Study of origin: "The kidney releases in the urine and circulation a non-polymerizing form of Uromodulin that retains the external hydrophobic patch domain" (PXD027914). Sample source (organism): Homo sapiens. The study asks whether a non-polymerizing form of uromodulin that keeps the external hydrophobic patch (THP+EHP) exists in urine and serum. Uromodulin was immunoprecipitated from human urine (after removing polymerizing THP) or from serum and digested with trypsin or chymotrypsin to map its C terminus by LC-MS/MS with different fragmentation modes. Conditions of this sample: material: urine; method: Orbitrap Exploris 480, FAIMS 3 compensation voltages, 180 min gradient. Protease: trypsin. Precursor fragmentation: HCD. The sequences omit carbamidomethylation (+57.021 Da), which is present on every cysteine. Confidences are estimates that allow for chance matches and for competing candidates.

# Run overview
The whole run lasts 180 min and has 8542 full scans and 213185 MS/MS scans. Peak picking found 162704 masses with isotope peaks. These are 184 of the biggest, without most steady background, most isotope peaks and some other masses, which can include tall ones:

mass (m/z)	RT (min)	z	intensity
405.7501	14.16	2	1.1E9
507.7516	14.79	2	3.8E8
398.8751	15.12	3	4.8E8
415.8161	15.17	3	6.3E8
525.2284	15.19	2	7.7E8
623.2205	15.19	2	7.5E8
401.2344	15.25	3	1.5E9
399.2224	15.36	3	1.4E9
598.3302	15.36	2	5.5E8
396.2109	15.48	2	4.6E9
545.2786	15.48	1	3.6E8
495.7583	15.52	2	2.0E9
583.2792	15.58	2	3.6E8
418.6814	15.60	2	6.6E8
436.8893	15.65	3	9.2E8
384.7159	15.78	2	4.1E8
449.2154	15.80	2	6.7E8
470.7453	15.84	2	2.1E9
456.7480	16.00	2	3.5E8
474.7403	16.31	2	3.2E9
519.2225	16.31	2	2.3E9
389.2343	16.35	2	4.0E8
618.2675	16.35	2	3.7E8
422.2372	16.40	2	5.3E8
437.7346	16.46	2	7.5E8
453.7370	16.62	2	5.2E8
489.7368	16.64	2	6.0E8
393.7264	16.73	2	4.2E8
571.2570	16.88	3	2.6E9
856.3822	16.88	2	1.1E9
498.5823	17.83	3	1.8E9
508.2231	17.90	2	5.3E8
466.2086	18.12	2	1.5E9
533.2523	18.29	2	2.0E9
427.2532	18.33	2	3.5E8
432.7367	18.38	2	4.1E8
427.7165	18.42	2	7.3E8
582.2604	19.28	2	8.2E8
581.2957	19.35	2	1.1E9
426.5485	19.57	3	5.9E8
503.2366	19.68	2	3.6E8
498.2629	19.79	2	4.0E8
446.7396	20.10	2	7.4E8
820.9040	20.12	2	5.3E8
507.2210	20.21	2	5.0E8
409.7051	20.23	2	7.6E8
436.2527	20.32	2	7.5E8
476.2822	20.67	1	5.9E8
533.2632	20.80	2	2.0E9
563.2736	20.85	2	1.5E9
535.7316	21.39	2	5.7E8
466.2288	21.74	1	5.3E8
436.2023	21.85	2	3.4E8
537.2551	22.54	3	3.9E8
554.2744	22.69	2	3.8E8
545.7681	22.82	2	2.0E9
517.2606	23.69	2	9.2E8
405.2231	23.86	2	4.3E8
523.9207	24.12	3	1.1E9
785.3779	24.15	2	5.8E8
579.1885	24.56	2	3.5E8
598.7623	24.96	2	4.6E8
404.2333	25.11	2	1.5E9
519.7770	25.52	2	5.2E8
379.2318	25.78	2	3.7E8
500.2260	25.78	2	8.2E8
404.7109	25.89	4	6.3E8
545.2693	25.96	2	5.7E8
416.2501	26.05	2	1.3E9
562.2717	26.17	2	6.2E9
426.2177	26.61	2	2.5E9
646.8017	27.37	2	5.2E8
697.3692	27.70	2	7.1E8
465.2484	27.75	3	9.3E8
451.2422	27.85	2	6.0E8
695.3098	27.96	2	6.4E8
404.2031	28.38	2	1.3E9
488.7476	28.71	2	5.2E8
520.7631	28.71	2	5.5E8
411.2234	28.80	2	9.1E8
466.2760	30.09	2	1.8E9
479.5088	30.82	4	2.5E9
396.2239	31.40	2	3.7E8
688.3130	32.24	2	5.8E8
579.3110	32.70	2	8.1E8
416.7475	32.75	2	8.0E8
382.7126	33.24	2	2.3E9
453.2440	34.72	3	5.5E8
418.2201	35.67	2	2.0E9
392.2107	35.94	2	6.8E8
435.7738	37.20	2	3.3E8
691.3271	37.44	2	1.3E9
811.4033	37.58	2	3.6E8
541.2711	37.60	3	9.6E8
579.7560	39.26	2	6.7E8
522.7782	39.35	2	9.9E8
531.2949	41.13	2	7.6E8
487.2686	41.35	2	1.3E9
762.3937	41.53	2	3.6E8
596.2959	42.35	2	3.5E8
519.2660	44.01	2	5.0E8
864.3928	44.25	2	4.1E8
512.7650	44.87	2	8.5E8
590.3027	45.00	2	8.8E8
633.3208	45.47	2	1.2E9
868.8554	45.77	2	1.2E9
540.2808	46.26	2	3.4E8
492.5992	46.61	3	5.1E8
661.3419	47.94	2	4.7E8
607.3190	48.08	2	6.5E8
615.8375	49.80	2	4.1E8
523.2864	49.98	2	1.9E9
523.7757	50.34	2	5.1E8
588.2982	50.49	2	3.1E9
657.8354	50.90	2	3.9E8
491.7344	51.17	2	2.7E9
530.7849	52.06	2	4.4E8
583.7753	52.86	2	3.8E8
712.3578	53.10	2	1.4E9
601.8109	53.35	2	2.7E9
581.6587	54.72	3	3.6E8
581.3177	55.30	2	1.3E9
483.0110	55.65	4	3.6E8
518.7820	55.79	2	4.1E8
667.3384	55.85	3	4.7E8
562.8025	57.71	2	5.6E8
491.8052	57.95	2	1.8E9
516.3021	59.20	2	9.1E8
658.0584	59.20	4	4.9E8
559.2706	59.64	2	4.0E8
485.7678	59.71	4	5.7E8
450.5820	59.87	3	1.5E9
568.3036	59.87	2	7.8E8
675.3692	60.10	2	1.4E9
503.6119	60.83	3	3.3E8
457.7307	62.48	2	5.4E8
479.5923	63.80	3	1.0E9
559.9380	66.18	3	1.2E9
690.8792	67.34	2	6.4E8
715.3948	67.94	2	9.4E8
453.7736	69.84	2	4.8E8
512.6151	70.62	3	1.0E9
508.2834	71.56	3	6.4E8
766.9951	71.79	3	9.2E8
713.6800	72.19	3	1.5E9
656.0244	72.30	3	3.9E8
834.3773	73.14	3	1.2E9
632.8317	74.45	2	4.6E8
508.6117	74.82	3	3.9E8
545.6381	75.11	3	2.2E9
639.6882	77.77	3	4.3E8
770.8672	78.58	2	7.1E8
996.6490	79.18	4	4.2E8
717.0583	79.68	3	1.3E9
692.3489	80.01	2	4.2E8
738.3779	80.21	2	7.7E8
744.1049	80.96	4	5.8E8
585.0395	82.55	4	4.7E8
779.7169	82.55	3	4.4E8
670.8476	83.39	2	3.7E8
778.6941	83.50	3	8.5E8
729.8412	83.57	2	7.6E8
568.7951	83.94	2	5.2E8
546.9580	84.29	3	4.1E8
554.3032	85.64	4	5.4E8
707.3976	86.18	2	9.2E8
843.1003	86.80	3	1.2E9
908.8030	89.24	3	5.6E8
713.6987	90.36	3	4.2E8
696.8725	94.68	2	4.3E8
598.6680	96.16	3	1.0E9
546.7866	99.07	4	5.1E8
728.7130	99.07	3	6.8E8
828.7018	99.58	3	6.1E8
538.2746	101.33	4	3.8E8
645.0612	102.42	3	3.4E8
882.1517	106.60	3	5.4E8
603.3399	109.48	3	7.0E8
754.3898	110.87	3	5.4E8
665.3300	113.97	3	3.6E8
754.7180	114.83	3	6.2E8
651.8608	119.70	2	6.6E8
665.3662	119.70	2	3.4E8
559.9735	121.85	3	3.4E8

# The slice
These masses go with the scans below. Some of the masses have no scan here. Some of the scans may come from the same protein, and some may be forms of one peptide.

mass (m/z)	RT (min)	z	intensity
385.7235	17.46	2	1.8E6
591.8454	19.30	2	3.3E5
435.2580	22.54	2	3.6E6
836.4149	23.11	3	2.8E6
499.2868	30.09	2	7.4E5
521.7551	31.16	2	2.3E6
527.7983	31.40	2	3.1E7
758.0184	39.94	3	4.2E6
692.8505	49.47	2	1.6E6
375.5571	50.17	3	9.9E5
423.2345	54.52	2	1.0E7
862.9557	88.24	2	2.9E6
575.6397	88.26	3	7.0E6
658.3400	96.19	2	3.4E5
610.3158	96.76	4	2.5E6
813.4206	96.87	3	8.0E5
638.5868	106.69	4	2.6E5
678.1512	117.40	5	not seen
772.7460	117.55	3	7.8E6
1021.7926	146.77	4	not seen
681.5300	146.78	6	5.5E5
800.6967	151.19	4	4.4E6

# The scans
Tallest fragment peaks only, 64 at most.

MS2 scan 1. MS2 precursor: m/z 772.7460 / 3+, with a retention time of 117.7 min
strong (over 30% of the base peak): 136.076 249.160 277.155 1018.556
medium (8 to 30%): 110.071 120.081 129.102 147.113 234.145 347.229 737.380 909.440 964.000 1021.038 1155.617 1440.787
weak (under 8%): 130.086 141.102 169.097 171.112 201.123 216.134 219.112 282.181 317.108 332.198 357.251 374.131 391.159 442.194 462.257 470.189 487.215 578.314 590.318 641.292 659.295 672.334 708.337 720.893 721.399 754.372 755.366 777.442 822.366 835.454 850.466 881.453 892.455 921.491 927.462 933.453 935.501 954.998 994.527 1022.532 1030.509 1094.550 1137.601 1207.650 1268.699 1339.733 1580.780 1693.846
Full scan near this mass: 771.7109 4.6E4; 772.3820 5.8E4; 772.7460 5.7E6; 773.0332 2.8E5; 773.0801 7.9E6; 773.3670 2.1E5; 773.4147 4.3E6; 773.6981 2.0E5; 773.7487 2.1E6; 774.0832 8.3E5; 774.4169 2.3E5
Candidates, best first:
1. LYLGSNN(+0.98)LTALHPALFQN(+0.98)LSK | 0.50
2. LYLGSN(+0.98)NLTALHPALFQN(+0.98)LSK | 0.50
The peaks do not settle the modification site.
From: Carboxypeptidase N subunit 2 (CPN2, P22792)
Ion assignments (first sequence):
mz,ion
249.160,a2
136.076,immonium Y
1018.556,y9
277.155,b2
1155.617,y10
110.071,immonium H
234.145,y2
964.000,y18++
129.102,y1-H2O
120.081,immonium F
147.113,y1
737.380,y6
1440.787,y13
347.229,y3
1339.733,y12
672.334,PALFQN(+0.98) internal
850.466,y7
1268.699,y11
1137.601,y10-H2O
374.131,GSNN(+0.98) internal
462.257,y4
130.086,y1-NH3
171.112,LG internal
721.399,y13++ isotope
141.102,PA-CO internal
720.893,y13++
317.108,SNN(+0.98) internal
169.097,PA internal
777.442,y14++
201.123,LS internal
216.134,y2-H2O
590.318,y5
282.181,PAL internal
391.159,FQN(+0.98) internal
578.314,y10++
954.998,y18-H2O++
332.198,ALF internal

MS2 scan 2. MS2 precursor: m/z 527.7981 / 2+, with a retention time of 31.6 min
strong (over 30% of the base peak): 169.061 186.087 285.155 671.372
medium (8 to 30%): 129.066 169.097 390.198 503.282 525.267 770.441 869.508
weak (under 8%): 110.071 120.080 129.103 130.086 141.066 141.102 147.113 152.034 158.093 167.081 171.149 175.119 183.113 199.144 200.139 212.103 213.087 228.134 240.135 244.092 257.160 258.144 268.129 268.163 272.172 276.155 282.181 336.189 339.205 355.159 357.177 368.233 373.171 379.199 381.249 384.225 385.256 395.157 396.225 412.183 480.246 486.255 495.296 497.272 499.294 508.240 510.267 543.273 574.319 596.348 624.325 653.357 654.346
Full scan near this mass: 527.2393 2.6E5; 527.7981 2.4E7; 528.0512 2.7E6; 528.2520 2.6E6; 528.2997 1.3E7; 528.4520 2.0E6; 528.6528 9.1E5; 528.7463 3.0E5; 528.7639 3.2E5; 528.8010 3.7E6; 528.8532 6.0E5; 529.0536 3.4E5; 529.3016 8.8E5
Candidates, best first:
1. GQVVPALNEK | 0.99
From: Carboxypeptidase N subunit 2 (CPN2, P22792)
Ion assignments:
mz,ion
186.087,b2
671.372,y6
285.155,b3
169.061,b2-NH3
770.441,y7
390.198,y3
169.097,PA internal
503.282,y4
525.267,PALNE internal
869.508,y8
574.319,y5
396.225,PALN internal
282.181,PAL internal
336.189,y6++
654.346,y6-NH3
268.129,b3-NH3
373.171,y3-NH3
171.149,VV-CO internal
129.103,y1-H2O
158.093,a2
147.113,y1
653.357,y6-H2O
276.155,y2
141.102,PA-CO internal
228.134,QV internal
486.255,y4-NH3
258.144,y2-H2O
199.144,VV internal
357.177,LNE internal
257.160,a3
244.092,NE internal
384.225,b4
200.139,QV-CO internal
381.249,VPAL internal
130.086,y1-NH3

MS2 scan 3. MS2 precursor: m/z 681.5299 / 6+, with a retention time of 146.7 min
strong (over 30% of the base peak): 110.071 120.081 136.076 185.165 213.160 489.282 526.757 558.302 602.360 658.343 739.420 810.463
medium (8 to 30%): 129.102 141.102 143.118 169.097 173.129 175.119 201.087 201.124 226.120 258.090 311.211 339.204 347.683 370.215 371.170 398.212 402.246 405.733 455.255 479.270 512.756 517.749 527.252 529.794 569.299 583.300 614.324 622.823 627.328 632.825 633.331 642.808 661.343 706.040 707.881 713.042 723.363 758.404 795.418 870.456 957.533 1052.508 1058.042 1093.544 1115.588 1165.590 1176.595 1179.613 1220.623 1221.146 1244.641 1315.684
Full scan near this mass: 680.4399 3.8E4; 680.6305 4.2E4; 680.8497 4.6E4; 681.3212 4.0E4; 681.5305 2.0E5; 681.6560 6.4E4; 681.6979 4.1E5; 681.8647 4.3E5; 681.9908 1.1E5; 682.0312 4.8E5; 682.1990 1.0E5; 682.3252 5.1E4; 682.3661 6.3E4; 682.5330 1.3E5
Candidates, best first:
1. VLPAGLFAHTPCLVGLSLTHNQLETVAEGTFAHLSNLR | 0.90
From: Carboxypeptidase N subunit 2 (CPN2, P22792)
Ion assignments:
mz,ion
185.165,a2
658.343,y12++
602.360,y5
739.420,y6
558.302,y10++
110.071,immonium H
810.463,y7
489.282,y4
120.081,immonium F
213.160,b2
622.823,y11++
141.102,PA-CO internal
173.129,LS-CO internal
957.533,y8
370.215,y6++
1315.684,y12
1115.588,y10
169.097,PA internal
226.120,PAG internal
1244.641,y11
201.087,AE internal
529.794,y9++
339.204,LPAG internal
758.404,y14++
405.733,y7++
175.119,y1
479.270,y8++
201.124,LS internal
402.246,y3
870.456,y16-H2O++
632.825,b12++
258.090,PC internal
707.881,y13++
713.042,y19+++

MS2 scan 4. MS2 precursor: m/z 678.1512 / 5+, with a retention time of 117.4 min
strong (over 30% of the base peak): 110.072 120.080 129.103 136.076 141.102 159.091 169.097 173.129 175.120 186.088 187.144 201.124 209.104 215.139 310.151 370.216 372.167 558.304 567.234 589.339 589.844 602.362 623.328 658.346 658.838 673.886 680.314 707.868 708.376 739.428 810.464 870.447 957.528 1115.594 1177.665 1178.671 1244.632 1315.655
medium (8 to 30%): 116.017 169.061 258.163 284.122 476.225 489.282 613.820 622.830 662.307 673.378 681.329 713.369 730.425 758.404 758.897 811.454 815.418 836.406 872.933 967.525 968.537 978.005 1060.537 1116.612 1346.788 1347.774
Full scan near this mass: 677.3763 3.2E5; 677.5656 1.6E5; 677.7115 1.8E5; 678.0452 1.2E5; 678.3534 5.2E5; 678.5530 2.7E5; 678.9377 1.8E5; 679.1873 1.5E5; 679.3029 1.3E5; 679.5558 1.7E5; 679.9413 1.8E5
Relative to scan 3, this peptide measures about 697.42 Da lighter. Shared peaks include that scan's y10, y10++, y11, y11++, y12, y12++, y13++ and y14++. Moved by the same mass, divided by the ion's charge: scan 3's b12++ to 284.122 (b5++ here).
Candidates, best first:
1. AHTPCLVGLSLTHNQLETVAEGTFAHLSNLR | 0.99
From: Carboxypeptidase N subunit 2 (CPN2, P22792)
Ion assignments:
mz,ion
658.346,y12++
120.080,immonium F
739.428,y6
110.072,immonium H
310.151,b3
602.362,y5
810.464,y7
567.234,b5
957.528,y8
175.120,y1
209.104,b2
680.314,b6
1315.655,y12
187.144,LT-CO internal
1244.632,y11
558.304,y10++
201.124,LS internal
370.216,y6++
708.376,y13++ isotope
173.129,LS-CO internal
1115.594,y10
215.139,LT internal
623.328,y11++ isotope
870.447,y16-H2O++
707.868,y13++
613.820,y11-H2O++
815.418,b15++
622.830,y11++
489.282,y4
836.406,b8
978.005,b18-H2O++
1060.537,y19-NH3++
284.122,b5++
662.307,b6-H2O
758.404,y14++

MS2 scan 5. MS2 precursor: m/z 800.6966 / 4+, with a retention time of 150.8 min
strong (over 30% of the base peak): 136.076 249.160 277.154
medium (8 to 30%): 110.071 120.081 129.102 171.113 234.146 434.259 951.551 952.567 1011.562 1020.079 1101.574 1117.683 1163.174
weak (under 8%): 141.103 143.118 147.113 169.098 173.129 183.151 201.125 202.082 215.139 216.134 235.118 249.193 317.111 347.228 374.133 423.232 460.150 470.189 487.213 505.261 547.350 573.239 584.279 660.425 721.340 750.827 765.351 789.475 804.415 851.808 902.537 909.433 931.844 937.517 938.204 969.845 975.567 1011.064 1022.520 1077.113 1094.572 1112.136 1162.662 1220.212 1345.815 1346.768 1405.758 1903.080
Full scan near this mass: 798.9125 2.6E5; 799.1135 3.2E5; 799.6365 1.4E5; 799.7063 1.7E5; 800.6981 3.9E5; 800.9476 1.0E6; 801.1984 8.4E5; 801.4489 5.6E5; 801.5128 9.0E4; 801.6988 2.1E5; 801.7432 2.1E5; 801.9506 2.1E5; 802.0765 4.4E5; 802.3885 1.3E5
Candidates, best first:
1. LYLGSN(+0.98)NLTALHPALFQN(+0.98)LSKLELLSLSK | 0.45
2. LYLGSNN(+0.98)LTALHPALFQN(+0.98)LSKLELLSLSK | 0.40
The peaks do not settle the modification site.
From: Carboxypeptidase N subunit 2 (CPN2, P22792)
Ion assignments (first sequence):
mz,ion
249.160,a2
136.076,immonium Y
277.154,b2
951.551,y17++
120.081,immonium F
110.071,immonium H
234.146,y2
129.102,y1-H2O
1163.174,y21++ isotope
1011.562,y18-NH3++
171.113,LG internal
1020.079,y18++
434.259,y4
1117.683,y10
1112.136,y20++
216.134,y2-H2O
147.113,y1
374.133,GSN(+0.98)N internal
1345.815,y12
1162.662,y21++
547.350,y5
789.475,y7
201.125,LS internal
937.517,y26+++
660.425,y6
143.118,LG-CO internal
173.129,LS-CO internal
235.118,HP internal
169.098,PA internal
1011.064,y18-H2O++
141.103,PA-CO internal
1405.758,y26++
317.111,SN(+0.98)N internal
215.139,LT internal
347.228,y3
423.232,TALH internal

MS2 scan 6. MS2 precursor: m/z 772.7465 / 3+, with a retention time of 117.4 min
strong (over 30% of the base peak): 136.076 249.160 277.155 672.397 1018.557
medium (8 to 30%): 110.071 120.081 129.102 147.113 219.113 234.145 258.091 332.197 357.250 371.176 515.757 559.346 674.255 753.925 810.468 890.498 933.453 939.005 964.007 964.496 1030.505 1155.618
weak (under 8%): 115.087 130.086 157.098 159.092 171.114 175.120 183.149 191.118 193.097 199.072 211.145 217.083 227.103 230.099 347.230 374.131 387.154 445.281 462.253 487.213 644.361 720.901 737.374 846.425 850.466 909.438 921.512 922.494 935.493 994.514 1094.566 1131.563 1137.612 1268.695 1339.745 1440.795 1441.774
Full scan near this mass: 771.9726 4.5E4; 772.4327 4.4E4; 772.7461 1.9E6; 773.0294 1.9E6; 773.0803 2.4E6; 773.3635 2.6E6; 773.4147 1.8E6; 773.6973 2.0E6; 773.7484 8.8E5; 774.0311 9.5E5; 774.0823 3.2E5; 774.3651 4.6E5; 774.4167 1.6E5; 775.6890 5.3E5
Candidates, best first:
1. LYLGSN(+0.98)NLTALHPALFQN(+0.98)LSK | 0.50
2. LYLGSNN(+0.98)LTALHPALFQN(+0.98)LSK | 0.45
The peaks do not settle the modification site.
From: Carboxypeptidase N subunit 2 (CPN2, P22792)
Ion assignments (first sequence):
mz,ion
136.076,immonium Y
249.160,a2
1018.557,y9
277.155,b2
1030.505,b10-H2O
120.081,immonium F
1155.618,y10
234.145,y2
110.071,immonium H
147.113,y1
332.197,ALF internal
129.102,y1-H2O
964.007,y18++
737.374,y6
1440.795,y13
347.230,y3
1339.745,y12
130.086,y1-NH3
374.131,GSN(+0.98)N internal
850.466,y7
935.493,y17++
1268.695,y11
462.253,y4
1137.612,y10-H2O
720.901,y13++
171.114,LG internal
921.512,y8

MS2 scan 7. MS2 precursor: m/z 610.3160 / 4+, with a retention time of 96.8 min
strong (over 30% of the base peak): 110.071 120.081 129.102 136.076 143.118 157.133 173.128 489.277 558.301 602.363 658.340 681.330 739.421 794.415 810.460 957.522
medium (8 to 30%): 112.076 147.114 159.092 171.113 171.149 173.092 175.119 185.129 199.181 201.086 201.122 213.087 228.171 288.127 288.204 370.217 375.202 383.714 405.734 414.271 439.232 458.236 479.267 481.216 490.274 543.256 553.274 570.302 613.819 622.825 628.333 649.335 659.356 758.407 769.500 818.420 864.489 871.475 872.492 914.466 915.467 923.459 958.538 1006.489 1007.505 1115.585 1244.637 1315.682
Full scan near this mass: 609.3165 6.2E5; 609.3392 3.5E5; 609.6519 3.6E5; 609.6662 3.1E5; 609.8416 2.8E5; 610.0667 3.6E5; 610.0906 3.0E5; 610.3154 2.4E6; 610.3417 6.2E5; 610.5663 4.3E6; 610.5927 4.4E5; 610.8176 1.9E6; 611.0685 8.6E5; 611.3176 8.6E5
Compared with scan 4, this peptide measures about 948.48 Da lighter. Recurring here: scan 4's y8, y10, y10++, y11, y11++, y12, y12++ and y14++.
Candidates, best first:
1. SLTHNQLETVAEGTFAHLSNLR | 0.99
From: Carboxypeptidase N subunit 2 (CPN2, P22792)
Ion assignments:
mz,ion
173.128,a2
120.081,immonium F
739.421,y6
658.340,y12++
602.363,y5
810.460,y7
681.330,b6
110.071,immonium H
489.277,y4
143.118,VA-CO internal
558.301,y10++
957.522,y8
794.415,b7
370.217,y6++
201.122,b2
175.119,y1
1115.585,y10
1006.489,b9-H2O
622.825,y11++
923.459,b8
173.092,AE-CO internal
479.267,y8++
201.086,AE internal
553.274,b5
171.113,VA internal
1315.682,y12
613.819,y11-H2O++
481.216,THNQ internal
758.407,y14++
649.335,y12-H2O++
405.734,y7++
439.232,b4
288.204,y2
1244.637,y11

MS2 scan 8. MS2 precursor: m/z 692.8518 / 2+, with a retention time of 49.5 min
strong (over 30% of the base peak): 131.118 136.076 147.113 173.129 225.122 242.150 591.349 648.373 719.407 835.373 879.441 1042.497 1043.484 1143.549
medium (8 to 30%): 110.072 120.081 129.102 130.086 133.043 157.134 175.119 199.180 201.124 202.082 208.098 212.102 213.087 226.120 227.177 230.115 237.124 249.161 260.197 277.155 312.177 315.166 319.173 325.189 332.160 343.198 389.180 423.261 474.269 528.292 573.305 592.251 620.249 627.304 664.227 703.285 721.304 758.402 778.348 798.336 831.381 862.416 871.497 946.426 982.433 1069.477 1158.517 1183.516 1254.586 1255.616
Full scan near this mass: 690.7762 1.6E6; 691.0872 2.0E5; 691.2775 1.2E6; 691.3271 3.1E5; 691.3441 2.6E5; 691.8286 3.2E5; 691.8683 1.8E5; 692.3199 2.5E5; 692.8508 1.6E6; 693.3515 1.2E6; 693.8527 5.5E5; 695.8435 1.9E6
Candidates, best first:
1. IQTYCAGPAYLK | 0.99
From: Carboxypeptidase N subunit 2 (CPN2, P22792)
Ion assignments:
mz,ion
1143.549,y10
242.150,b2
879.441,y8
136.076,immonium Y
648.373,y6
719.407,y7
1042.497,y9
591.349,y5
147.113,y1
225.122,b2-NH3
129.102,y1-H2O
260.197,y2
130.086,y1-NH3
133.043,immonium C(cam)
343.198,b3
249.161,YL-CO internal
212.102,QT-H2O internal
423.261,y3
325.189,b3-H2O
332.160,PAY internal
389.180,GPAY internal
627.304,y11-H2O++
1254.586,y11-NH3
230.115,QT internal
277.155,YL internal
226.120,AGP internal
862.416,y8-NH3

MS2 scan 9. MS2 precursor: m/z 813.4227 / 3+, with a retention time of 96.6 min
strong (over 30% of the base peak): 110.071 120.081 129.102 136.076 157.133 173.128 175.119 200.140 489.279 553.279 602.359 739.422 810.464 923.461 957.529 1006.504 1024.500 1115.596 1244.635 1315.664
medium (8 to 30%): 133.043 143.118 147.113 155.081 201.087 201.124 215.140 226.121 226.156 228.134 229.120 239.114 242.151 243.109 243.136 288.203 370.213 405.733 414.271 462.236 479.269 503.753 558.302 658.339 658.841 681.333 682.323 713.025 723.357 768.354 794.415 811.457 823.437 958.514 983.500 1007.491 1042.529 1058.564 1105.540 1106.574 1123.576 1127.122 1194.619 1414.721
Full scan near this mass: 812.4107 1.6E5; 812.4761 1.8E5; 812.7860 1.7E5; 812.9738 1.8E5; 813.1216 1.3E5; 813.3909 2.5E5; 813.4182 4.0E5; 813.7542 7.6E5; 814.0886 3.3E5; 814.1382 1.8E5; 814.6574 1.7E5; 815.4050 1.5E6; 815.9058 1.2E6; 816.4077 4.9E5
Same neutral mass as scan 7, at another charge and at about the same time. Recurring here: scan 7's y7++, y8, y8++, y10, y10++, y11, y12 and y12++.
Candidates, best first:
1. SLTHNQLETVAEGTFAHLSNLR | 0.99
From: Carboxypeptidase N subunit 2 (CPN2, P22792)
Ion assignments:
mz,ion
110.071,immonium H
739.422,y6
1115.596,y10
602.359,y5
810.464,y7
120.081,immonium F
1315.664,y12
173.128,a2
489.279,y4
957.529,y8
175.119,y1
1244.635,y11
1006.504,b9-H2O
553.279,b5
923.461,b8
200.140,NL-CO internal
1024.500,b9
370.213,y6++
201.124,b2
503.753,b9-H2O++
239.114,TH internal
1123.576,b10
242.151,QL internal
794.415,b7
681.333,b6
228.134,NL internal
405.733,y7++
1007.491,b9-NH3
658.841,y12++ isotope
558.302,y10++
1058.564,y9
215.140,LT internal
682.323,b13-NH3++
288.203,y2
243.109,NQ internal
658.339,y12++
243.136,LE internal
201.087,AE internal
479.269,y8++
1414.721,y13
462.236,b8++
1194.619,b11

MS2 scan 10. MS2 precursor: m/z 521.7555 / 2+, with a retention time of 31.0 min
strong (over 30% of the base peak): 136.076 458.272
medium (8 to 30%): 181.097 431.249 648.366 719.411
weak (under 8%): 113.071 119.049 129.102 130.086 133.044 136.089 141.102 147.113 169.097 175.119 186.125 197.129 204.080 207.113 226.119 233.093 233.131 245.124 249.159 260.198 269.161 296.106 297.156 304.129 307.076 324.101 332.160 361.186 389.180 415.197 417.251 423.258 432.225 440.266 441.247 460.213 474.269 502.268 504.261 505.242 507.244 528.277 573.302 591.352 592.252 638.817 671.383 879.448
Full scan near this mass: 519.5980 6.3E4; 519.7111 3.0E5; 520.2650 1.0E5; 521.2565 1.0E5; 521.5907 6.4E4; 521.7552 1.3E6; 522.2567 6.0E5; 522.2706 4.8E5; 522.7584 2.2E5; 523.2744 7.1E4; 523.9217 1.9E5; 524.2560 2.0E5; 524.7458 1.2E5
Against scan 8, the neutral mass is about 342.19 Da lighter. The peaks in common include that scan's y1, y2, y3, y5, y6, y7 and y8.
Candidates, best first:
1. YCAGPAYLK | 0.99
From: Carboxypeptidase N subunit 2 (CPN2, P22792)
Ion assignments:
mz,ion
136.076,immonium Y
719.411,y7
648.366,y6
129.102,y1-H2O
147.113,y1
226.119,AGP internal
591.352,y5
879.448,y8
423.258,y3
324.101,b2
297.156,AGPA internal
260.198,y2
130.086,y1-NH3
332.160,PAY internal
133.044,immonium C(cam)
389.180,GPAY internal
296.106,a2

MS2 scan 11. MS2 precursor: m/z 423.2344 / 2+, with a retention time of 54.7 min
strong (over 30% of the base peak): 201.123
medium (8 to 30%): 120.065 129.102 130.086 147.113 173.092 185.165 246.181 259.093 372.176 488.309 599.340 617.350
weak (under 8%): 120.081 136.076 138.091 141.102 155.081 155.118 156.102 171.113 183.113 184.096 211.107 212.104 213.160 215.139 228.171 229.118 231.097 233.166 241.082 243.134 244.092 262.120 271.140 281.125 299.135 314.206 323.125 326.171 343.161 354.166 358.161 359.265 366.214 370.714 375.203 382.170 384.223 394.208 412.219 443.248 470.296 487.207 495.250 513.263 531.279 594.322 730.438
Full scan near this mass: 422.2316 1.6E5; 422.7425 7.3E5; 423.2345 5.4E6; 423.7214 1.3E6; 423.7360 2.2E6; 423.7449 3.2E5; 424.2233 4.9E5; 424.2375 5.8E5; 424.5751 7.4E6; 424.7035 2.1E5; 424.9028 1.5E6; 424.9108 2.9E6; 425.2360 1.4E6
Candidates, best first:
1. DLEELVK | 0.99
From: Carboxypeptidase N subunit 2 (CPN2, P22792) (or a close relative)
Ion assignments:
mz,ion
201.123,a2
617.350,y5
259.093,EE internal
147.113,y1
372.176,LEE internal
185.165,LV-CO internal
246.181,y2
130.086,y1-NH3
129.102,y1-H2O
599.340,y5-H2O
488.309,y4
354.166,LEE-H2O internal
229.118,b2
213.160,LV internal
359.265,y3
243.134,LE internal
215.139,LE-CO internal
470.296,y4-H2O
241.082,EE-H2O internal
231.097,EE-CO internal
228.171,y2-H2O
358.161,b3
487.207,b4
730.438,y6
211.107,b2-H2O

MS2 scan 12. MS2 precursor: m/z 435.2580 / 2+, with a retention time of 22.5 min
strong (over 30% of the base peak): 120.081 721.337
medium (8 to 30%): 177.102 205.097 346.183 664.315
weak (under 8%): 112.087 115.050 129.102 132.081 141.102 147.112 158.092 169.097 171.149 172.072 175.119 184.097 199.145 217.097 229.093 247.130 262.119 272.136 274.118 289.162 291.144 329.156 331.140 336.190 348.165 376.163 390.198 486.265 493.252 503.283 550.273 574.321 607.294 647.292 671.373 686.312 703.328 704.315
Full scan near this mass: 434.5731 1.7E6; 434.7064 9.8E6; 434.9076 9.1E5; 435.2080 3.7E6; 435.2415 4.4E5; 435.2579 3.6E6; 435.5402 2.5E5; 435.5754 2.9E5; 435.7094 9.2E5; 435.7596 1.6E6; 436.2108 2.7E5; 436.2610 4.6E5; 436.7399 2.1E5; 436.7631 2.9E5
Compared with scan 2, this peptide measures about 185.08 Da lighter. Recurring here: scan 2's y1, y3, y4, y5, y6 and y6++. Shifted by that mass: that scan's b4 to 199.145 (b2 here).
Candidates, best first:
1. VVPALNEK | 0.80
From: Carboxypeptidase N subunit 2 (CPN2, P22792), if the peptide is right
Ion assignments:
mz,ion
171.149,a2
336.190,y6++
671.373,y6
574.321,y5
503.283,y4
129.102,y1-H2O
199.145,b2
390.198,y3
147.112,y1

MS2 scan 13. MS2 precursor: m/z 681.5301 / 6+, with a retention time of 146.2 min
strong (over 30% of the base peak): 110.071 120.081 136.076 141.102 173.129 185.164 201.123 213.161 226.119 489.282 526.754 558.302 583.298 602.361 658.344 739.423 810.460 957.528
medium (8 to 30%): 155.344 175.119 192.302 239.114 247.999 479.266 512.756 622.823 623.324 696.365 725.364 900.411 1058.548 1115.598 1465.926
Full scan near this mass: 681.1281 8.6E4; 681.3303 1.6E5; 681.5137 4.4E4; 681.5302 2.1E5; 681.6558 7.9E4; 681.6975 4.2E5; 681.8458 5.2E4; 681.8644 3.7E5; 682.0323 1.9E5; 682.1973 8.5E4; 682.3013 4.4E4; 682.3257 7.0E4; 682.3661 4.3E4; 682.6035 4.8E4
The same precursor as scan 3. The peaks in common include scan 3's y6, y7, y8, y8++, y10, y10++, y11++ and y12++.
Candidates, best first:
1. VLPAGLFAHTPCLVGLSLTHNQLETVAEGTFAHLSNLR | 0.90
From: Carboxypeptidase N subunit 2 (CPN2, P22792)
Ion assignments:
mz,ion
185.164,a2
658.344,y12++
173.129,LS-CO internal
213.161,b2
602.361,y5
110.071,immonium H
120.081,immonium F
810.460,y7
226.119,PAG internal
739.423,y6
489.282,y4
201.123,LS internal
957.528,y8
558.302,y10++
175.119,y1
1115.598,y10
623.324,y11++ isotope
622.823,y11++
239.114,HT internal
479.266,y8++

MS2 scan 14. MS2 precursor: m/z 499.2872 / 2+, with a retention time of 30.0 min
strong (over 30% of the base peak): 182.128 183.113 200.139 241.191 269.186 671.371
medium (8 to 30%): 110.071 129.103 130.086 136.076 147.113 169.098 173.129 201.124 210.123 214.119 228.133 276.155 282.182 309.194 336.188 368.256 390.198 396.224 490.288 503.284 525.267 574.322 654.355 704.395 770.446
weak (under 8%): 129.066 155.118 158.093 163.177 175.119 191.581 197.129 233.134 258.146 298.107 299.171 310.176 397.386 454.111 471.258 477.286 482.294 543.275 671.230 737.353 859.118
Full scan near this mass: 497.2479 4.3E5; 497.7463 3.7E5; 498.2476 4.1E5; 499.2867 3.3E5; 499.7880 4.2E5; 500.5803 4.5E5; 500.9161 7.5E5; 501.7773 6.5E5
Against scan 2, the neutral mass is about 57.02 Da lighter. The peaks in common include scan 2's y1, y2, y3, y4, y5, y6, y6++ and y7. Shifted by that mass: scan 2's b3 to 228.133 (b2 here).
Candidates, best first:
1. QVVPALNEK | 0.99
From: Carboxypeptidase N subunit 2 (CPN2, P22792)
Ion assignments:
mz,ion
671.371,y6
200.139,a2
228.133,b2
210.123,b2-H2O
336.188,y6++
770.446,y7
282.182,PAL internal
574.322,y5
503.284,y4
390.198,y3
129.103,y1-H2O
169.098,PA internal
309.194,b3-H2O
147.113,y1
525.267,PALNE internal
396.224,PALN internal
490.288,parent-H2O++
130.086,y1-NH3
276.155,y2
654.355,y6-NH3
310.176,b3-NH3
258.146,y2-H2O
477.286,b5-H2O
197.129,VP internal
299.171,ALN internal

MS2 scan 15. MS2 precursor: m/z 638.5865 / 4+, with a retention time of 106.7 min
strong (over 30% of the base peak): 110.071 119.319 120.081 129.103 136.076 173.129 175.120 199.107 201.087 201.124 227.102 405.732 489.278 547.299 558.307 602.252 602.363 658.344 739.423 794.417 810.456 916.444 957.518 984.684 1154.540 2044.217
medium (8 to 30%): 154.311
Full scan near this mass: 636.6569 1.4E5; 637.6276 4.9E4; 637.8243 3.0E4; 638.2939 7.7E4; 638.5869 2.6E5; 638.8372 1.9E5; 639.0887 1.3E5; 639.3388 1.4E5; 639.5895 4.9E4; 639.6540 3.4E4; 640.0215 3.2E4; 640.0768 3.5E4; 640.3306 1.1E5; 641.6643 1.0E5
Compared with scan 9, the neutral mass is about 113.07 Da heavier. Shared peaks include that scan's y4, y5, y6, y7, y7++, y8, y10++ and y12++. Moved by the same mass: scan 9's b6 to 794.417 (b7 here).
Candidates, best first:
1. LSLTHNQLETVAEGTFAHLSNLR | 0.90
From: Carboxypeptidase N subunit 2 (CPN2, P22792)
Ion assignments:
mz,ion
173.129,a2
739.423,y6
110.071,immonium H
658.344,y12++
120.081,immonium F
602.363,y5
810.456,y7
201.124,b2
558.307,y10++
957.518,y8
794.417,b7
175.120,y1
489.278,y4
201.087,AE internal
405.732,y7++

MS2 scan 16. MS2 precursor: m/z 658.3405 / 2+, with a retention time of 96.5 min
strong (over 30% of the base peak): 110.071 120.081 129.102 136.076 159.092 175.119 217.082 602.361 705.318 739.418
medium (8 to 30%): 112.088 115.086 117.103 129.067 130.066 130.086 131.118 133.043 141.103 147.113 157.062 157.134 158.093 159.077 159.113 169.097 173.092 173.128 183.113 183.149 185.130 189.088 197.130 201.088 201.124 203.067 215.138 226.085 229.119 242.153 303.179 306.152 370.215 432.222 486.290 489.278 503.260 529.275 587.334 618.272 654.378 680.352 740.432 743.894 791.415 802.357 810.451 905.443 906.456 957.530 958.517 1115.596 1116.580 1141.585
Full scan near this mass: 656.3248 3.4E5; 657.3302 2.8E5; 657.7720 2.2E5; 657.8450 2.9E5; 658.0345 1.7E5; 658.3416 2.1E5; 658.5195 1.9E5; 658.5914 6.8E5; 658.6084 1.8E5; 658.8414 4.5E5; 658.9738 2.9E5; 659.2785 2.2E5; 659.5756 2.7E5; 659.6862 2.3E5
Against scan 7, this peptide measures about 1122.57 Da lighter. Recurring here: scan 7's y1, y4, y5, y6, y6++, y7, y8 and y10.
Candidates, best first:
1. AEGTFAHLSNLR | 0.99
From: Carboxypeptidase N subunit 2 (CPN2, P22792)
Ion assignments:
mz,ion
120.081,immonium F
110.071,immonium H
175.119,y1
739.418,y6
602.361,y5
810.451,y7
201.088,b2
173.092,a2
370.215,y6++
1115.596,y10
1141.585,b11
489.278,y4
158.093,y1-NH3
957.530,y8
112.088,immonium R-NH3

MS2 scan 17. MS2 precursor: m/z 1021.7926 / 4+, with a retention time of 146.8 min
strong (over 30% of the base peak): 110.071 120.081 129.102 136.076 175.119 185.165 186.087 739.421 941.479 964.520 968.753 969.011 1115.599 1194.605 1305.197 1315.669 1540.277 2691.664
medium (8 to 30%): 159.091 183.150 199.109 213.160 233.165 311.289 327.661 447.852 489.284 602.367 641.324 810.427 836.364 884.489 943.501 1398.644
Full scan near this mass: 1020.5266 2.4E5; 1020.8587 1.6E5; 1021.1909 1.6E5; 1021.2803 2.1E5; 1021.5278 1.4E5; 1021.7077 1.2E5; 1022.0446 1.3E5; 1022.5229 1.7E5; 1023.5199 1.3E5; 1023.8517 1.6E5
The same neutral mass as scan 13, in a different charge state. Recurring here: that scan's b2, y1, y4, y5, y6 and y10.
Candidates, best first:
1. VLPAGLFAHTPCLVGLSLTHNQLETVAEGTFAHLSNLR | 0.60
From: Carboxypeptidase N subunit 2 (CPN2, P22792), if the peptide is right
Ion assignments:
mz,ion
120.081,immonium F
969.011,y36++++ isotope
968.753,y36++++
185.165,a2
110.071,immonium H
1115.599,y10
175.119,y1
739.421,y6
1315.669,y12
213.160,b2
489.284,y4
602.367,y5
943.501,y17++

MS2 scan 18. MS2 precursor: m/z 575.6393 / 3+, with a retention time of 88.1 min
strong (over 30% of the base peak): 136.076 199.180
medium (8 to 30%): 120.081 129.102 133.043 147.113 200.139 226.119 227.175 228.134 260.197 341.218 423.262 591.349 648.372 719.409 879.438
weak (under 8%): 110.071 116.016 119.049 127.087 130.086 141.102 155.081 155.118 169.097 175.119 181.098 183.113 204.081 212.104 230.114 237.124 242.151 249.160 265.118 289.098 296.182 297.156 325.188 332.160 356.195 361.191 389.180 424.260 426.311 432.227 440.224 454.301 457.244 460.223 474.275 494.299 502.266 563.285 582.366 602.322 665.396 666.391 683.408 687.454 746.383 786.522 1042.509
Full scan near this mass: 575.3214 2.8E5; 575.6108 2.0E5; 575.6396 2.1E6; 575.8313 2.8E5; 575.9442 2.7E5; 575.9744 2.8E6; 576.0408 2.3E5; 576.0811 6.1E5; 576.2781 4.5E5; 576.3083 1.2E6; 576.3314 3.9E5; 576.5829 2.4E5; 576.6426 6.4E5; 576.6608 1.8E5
Relative to scan 8, this peptide measures about 340.21 Da heavier. The peaks in common include that scan's y1, y2, y3, y5, y6, y7, y8 and y9. Shifted by that mass: that scan's b2 to 582.366 (b5 here), b3 to 683.408 (b6 here).
Candidates, best first:
1. LLNIQTYCAGPAYLK | 0.99
From: Carboxypeptidase N subunit 2 (CPN2, P22792)
Ion assignments:
mz,ion
136.076,immonium Y
199.180,a2
648.372,y6
133.043,immonium C(cam)
719.409,y7
341.218,b3
879.438,y8
200.139,LN-CO internal
227.175,b2
591.349,y5
260.197,y2
147.113,y1
228.134,LN internal
423.262,y3
129.102,y1-H2O
226.119,AGP internal
237.124,TY-CO internal
332.160,PAY internal
454.301,b4
130.086,y1-NH3
494.299,y4
683.408,b6
296.182,y5++
356.195,NIQ internal
665.396,b6-H2O
169.097,PA internal
297.156,AGPA internal
666.391,b6-NH3
426.311,a4
1042.509,y9
127.087,GP-CO internal
141.102,PA-CO internal
242.151,IQ internal
155.081,GP internal
457.244,NIQT internal
230.114,QT internal
389.180,GPAY internal
582.366,b5
212.104,QT-H2O internal
265.118,TY internal
289.098,CAG internal
440.224,y8++

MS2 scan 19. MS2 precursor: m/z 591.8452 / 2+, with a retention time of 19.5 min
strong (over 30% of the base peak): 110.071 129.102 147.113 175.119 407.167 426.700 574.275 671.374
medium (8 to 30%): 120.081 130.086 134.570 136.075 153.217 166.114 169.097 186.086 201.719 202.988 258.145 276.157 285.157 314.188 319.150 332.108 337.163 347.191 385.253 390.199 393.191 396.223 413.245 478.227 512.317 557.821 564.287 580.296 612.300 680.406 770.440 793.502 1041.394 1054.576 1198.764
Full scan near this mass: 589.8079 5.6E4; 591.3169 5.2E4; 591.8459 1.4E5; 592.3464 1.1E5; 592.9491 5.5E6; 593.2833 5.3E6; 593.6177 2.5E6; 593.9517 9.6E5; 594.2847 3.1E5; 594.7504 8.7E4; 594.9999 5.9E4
Relative to scan 2, the neutral mass is about 128.09 Da heavier. The peaks in common include that scan's y1, y2, y3, y6 and y7. Moved by the same mass: scan 2's b2 to 314.188 (b3 here), b3 to 413.245 (b4 here), b4 to 512.317 (b5 here).
Candidates, best first:
1. KGQVVPALNEK | 0.99
From: Carboxypeptidase N subunit 2 (CPN2, P22792)
Ion assignments:
mz,ion
671.374,y6
129.102,y1-H2O
147.113,y1
770.440,y7
258.145,y2-H2O
512.317,b5
276.157,y2
396.223,b4-NH3
413.245,b4
390.199,y3
130.086,y1-NH3
680.406,b7
793.502,b8
285.157,GQV internal
314.188,b3
1054.576,y10
169.097,b2-NH3

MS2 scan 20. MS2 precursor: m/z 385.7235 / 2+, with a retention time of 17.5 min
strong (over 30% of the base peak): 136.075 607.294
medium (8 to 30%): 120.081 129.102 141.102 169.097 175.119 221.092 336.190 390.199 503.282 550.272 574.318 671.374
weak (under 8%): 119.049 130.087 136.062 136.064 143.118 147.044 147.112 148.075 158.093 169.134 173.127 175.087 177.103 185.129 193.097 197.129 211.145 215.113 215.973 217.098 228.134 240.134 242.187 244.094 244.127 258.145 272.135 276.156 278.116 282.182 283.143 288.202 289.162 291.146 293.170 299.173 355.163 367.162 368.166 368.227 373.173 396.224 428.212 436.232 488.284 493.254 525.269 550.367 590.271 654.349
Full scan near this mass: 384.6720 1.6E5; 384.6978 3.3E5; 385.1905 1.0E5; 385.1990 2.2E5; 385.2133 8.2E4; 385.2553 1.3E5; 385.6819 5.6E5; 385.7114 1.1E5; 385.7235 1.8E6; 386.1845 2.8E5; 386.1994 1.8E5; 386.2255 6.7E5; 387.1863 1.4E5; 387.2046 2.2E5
Relative to scan 14, this peptide measures about 227.13 Da lighter. The peaks in common include that scan's y1, y2, y3, y4, y5, y6 and y6++.
Candidates, best first:
1. VPALNEK | 0.99
From: Carboxypeptidase N subunit 2 (CPN2, P22792)
Ion assignments:
mz,ion
336.190,y6++
574.318,y5
671.374,y6
129.102,y1-H2O
503.282,y4
390.199,y3
147.112,y1
130.087,y1-NH3
169.134,a2
396.224,PALN internal
276.156,y2
373.173,y3-NH3
282.182,PAL internal
197.129,b2
299.173,ALN internal
525.269,PALNE internal
654.349,y6-NH3
258.145,y2-H2O
428.212,ALNE internal

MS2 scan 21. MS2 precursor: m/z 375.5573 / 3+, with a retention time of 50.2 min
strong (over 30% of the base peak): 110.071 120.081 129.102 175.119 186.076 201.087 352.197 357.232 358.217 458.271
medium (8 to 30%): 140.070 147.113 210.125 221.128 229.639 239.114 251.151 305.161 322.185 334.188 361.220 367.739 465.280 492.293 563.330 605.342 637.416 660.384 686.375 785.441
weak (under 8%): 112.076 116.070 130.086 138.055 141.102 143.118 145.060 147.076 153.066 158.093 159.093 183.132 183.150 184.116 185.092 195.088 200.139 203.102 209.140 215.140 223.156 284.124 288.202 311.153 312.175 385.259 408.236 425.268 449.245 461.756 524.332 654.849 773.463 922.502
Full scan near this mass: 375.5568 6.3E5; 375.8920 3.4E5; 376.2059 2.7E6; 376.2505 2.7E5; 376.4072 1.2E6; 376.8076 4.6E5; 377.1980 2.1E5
Candidates, best first:
1. ITHLPAGIFR | 0.99
From: Carboxypeptidase N subunit 2 (CPN2, P22792)
Ion assignments:
mz,ion
120.081,immonium F
110.071,immonium H
175.119,y1
352.197,b3
660.384,y6
492.293,y4
322.185,y2
563.330,y5
305.161,y2-NH3
334.188,b3-H2O
465.280,b4
158.093,y1-NH3
773.463,y7
215.140,b2

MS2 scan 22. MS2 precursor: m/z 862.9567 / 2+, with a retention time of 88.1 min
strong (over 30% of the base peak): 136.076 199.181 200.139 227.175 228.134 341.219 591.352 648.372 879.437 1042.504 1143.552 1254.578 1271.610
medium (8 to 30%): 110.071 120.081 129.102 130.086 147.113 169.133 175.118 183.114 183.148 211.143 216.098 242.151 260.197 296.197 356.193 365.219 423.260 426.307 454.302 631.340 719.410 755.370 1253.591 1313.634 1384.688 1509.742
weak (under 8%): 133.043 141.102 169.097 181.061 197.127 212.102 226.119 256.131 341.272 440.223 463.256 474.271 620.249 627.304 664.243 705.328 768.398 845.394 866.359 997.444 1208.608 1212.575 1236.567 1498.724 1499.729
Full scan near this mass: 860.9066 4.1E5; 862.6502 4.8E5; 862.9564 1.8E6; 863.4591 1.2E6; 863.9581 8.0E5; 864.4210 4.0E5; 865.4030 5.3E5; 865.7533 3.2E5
The same neutral mass as scan 18, at another charge and at about the same time. Shared peaks include that scan's y2, y3, y5, y6, y7, y8, y8++ and y9.
Candidates, best first:
1. LLNIQTYCAGPAYLK | 0.99
From: Carboxypeptidase N subunit 2 (CPN2, P22792)
Ion assignments:
mz,ion
341.219,b3
199.181,a2
1143.552,y10
227.175,b2
200.139,LN-CO internal
648.372,y6
879.437,y8
1271.610,y11
1042.504,y9
591.352,y5
228.134,LN internal
136.076,immonium Y
1254.578,y11-NH3
631.340,y6-NH3
719.410,y7
129.102,y1-H2O
423.260,y3
426.307,a4
147.113,y1
260.197,y2
242.151,IQ internal
130.086,y1-NH3
1253.591,y11-H2O
1384.688,y12
356.193,NIQ internal
454.302,b4
133.043,immonium C(cam)
627.304,y11-H2O++
1499.729,y13 isotope
226.119,AGP internal
169.097,PA internal
141.102,PA-CO internal
440.223,y8++
1498.724,y13

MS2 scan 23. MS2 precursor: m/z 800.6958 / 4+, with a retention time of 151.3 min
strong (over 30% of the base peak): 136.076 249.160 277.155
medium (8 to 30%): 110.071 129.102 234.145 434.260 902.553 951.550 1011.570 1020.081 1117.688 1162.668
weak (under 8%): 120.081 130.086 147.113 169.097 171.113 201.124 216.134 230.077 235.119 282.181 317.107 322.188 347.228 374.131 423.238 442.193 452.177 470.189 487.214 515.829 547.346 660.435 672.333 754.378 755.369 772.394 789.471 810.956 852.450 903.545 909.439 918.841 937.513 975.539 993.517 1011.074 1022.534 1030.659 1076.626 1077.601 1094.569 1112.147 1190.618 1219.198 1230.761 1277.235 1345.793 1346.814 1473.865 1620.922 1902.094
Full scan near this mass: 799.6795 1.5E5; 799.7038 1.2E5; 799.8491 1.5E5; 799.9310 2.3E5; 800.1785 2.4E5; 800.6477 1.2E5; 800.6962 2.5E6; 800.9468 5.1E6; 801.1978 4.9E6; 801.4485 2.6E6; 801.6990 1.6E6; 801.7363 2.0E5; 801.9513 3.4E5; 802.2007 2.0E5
Candidates, best first:
1. LYLGSN(+0.98)NLTALHPALFQN(+0.98)LSKLELLSLSK | 0.50
2. LYLGSNN(+0.98)LTALHPALFQN(+0.98)LSKLELLSLSK | 0.40
The peaks do not settle the modification site.
From: Carboxypeptidase N subunit 2 (CPN2, P22792)
Ion assignments (first sequence):
mz,ion
249.160,a2
136.076,immonium Y
277.155,b2
951.550,y17++
234.145,y2
129.102,y1-H2O
110.071,immonium H
1162.668,y21++
1020.081,y18++
902.553,y8
434.260,y4
1117.688,y10
1011.570,y18-NH3++
374.131,GSN(+0.98)N internal
937.513,y26+++
789.471,y7
171.113,LG internal
216.134,y2-H2O
147.113,y1
1902.094,y17
1112.147,y20++
1011.074,y18-H2O++
547.346,y5
120.081,immonium F
1345.793,y12
423.238,TALH internal
1076.626,y19++
1030.659,y9
660.435,y6
317.107,SN(+0.98)N internal
347.228,y3
1219.198,y22++
1230.761,y11
230.077,N(+0.98)N internal
282.181,PAL internal
169.097,PA internal
235.119,HP internal
1473.865,y13
322.188,ALH internal
130.086,y1-NH3
1620.922,y14
672.333,PALFQN(+0.98) internal
810.956,y14++
515.829,y9++
201.124,LS internal

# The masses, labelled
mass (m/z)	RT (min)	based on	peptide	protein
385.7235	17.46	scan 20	VPALNEK	CPN2
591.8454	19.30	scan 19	KGQVVPALNEK	CPN2
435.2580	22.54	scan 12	VVPALNEK (uncertain)	CPN2, if the peptide is right
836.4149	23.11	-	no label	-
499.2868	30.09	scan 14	QVVPALNEK	CPN2
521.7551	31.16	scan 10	YCAGPAYLK	CPN2
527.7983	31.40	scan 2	GQVVPALNEK	CPN2
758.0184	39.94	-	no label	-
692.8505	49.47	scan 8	IQTYCAGPAYLK	CPN2
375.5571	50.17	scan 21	ITHLPAGIFR	CPN2
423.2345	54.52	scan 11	DLEELVK	CPN2 (or a close relative)
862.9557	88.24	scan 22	LLNIQTYCAGPAYLK	CPN2
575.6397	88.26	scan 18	LLNIQTYCAGPAYLK	CPN2
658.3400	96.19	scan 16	AEGTFAHLSNLR	CPN2
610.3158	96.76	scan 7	SLTHNQLETVAEGTFAHLSNLR	CPN2
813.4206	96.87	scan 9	SLTHNQLETVAEGTFAHLSNLR	CPN2
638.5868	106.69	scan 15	LSLTHNQLETVAEGTFAHLSNLR	CPN2
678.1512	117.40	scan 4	AHTPCLVGLSLTHNQLETVAEGTFAHLSNLR	CPN2
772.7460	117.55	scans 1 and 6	LYLGSNN(+0.98)LTALHPALFQN(+0.98)LSK (site uncertain)	CPN2
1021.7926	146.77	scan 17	VLPAGLFAHTPCLVGLSLTHNQLETVAEGTFAHLSNLR (uncertain)	CPN2, if the peptide is right
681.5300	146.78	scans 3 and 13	VLPAGLFAHTPCLVGLSLTHNQLETVAEGTFAHLSNLR	CPN2
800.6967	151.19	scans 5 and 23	LYLGSN(+0.98)NLTALHPALFQN(+0.98)LSKLELLSLSK (site uncertain)	CPN2

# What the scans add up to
- Scans 1, 2, 3, 4, 5, 6, 7, 8, 9, 10, 11, 13, 14, 15, 16, 18, 19, 20, 21, 22 and 23: 16 peptides of Carboxypeptidase N subunit 2 (CPN2, P22792). These scans cover residues 279-316, 325-370 and 417-441 of its 545 residues. 1 of the peptides could also come from a close relative. Scans 12 and 17 may belong here too.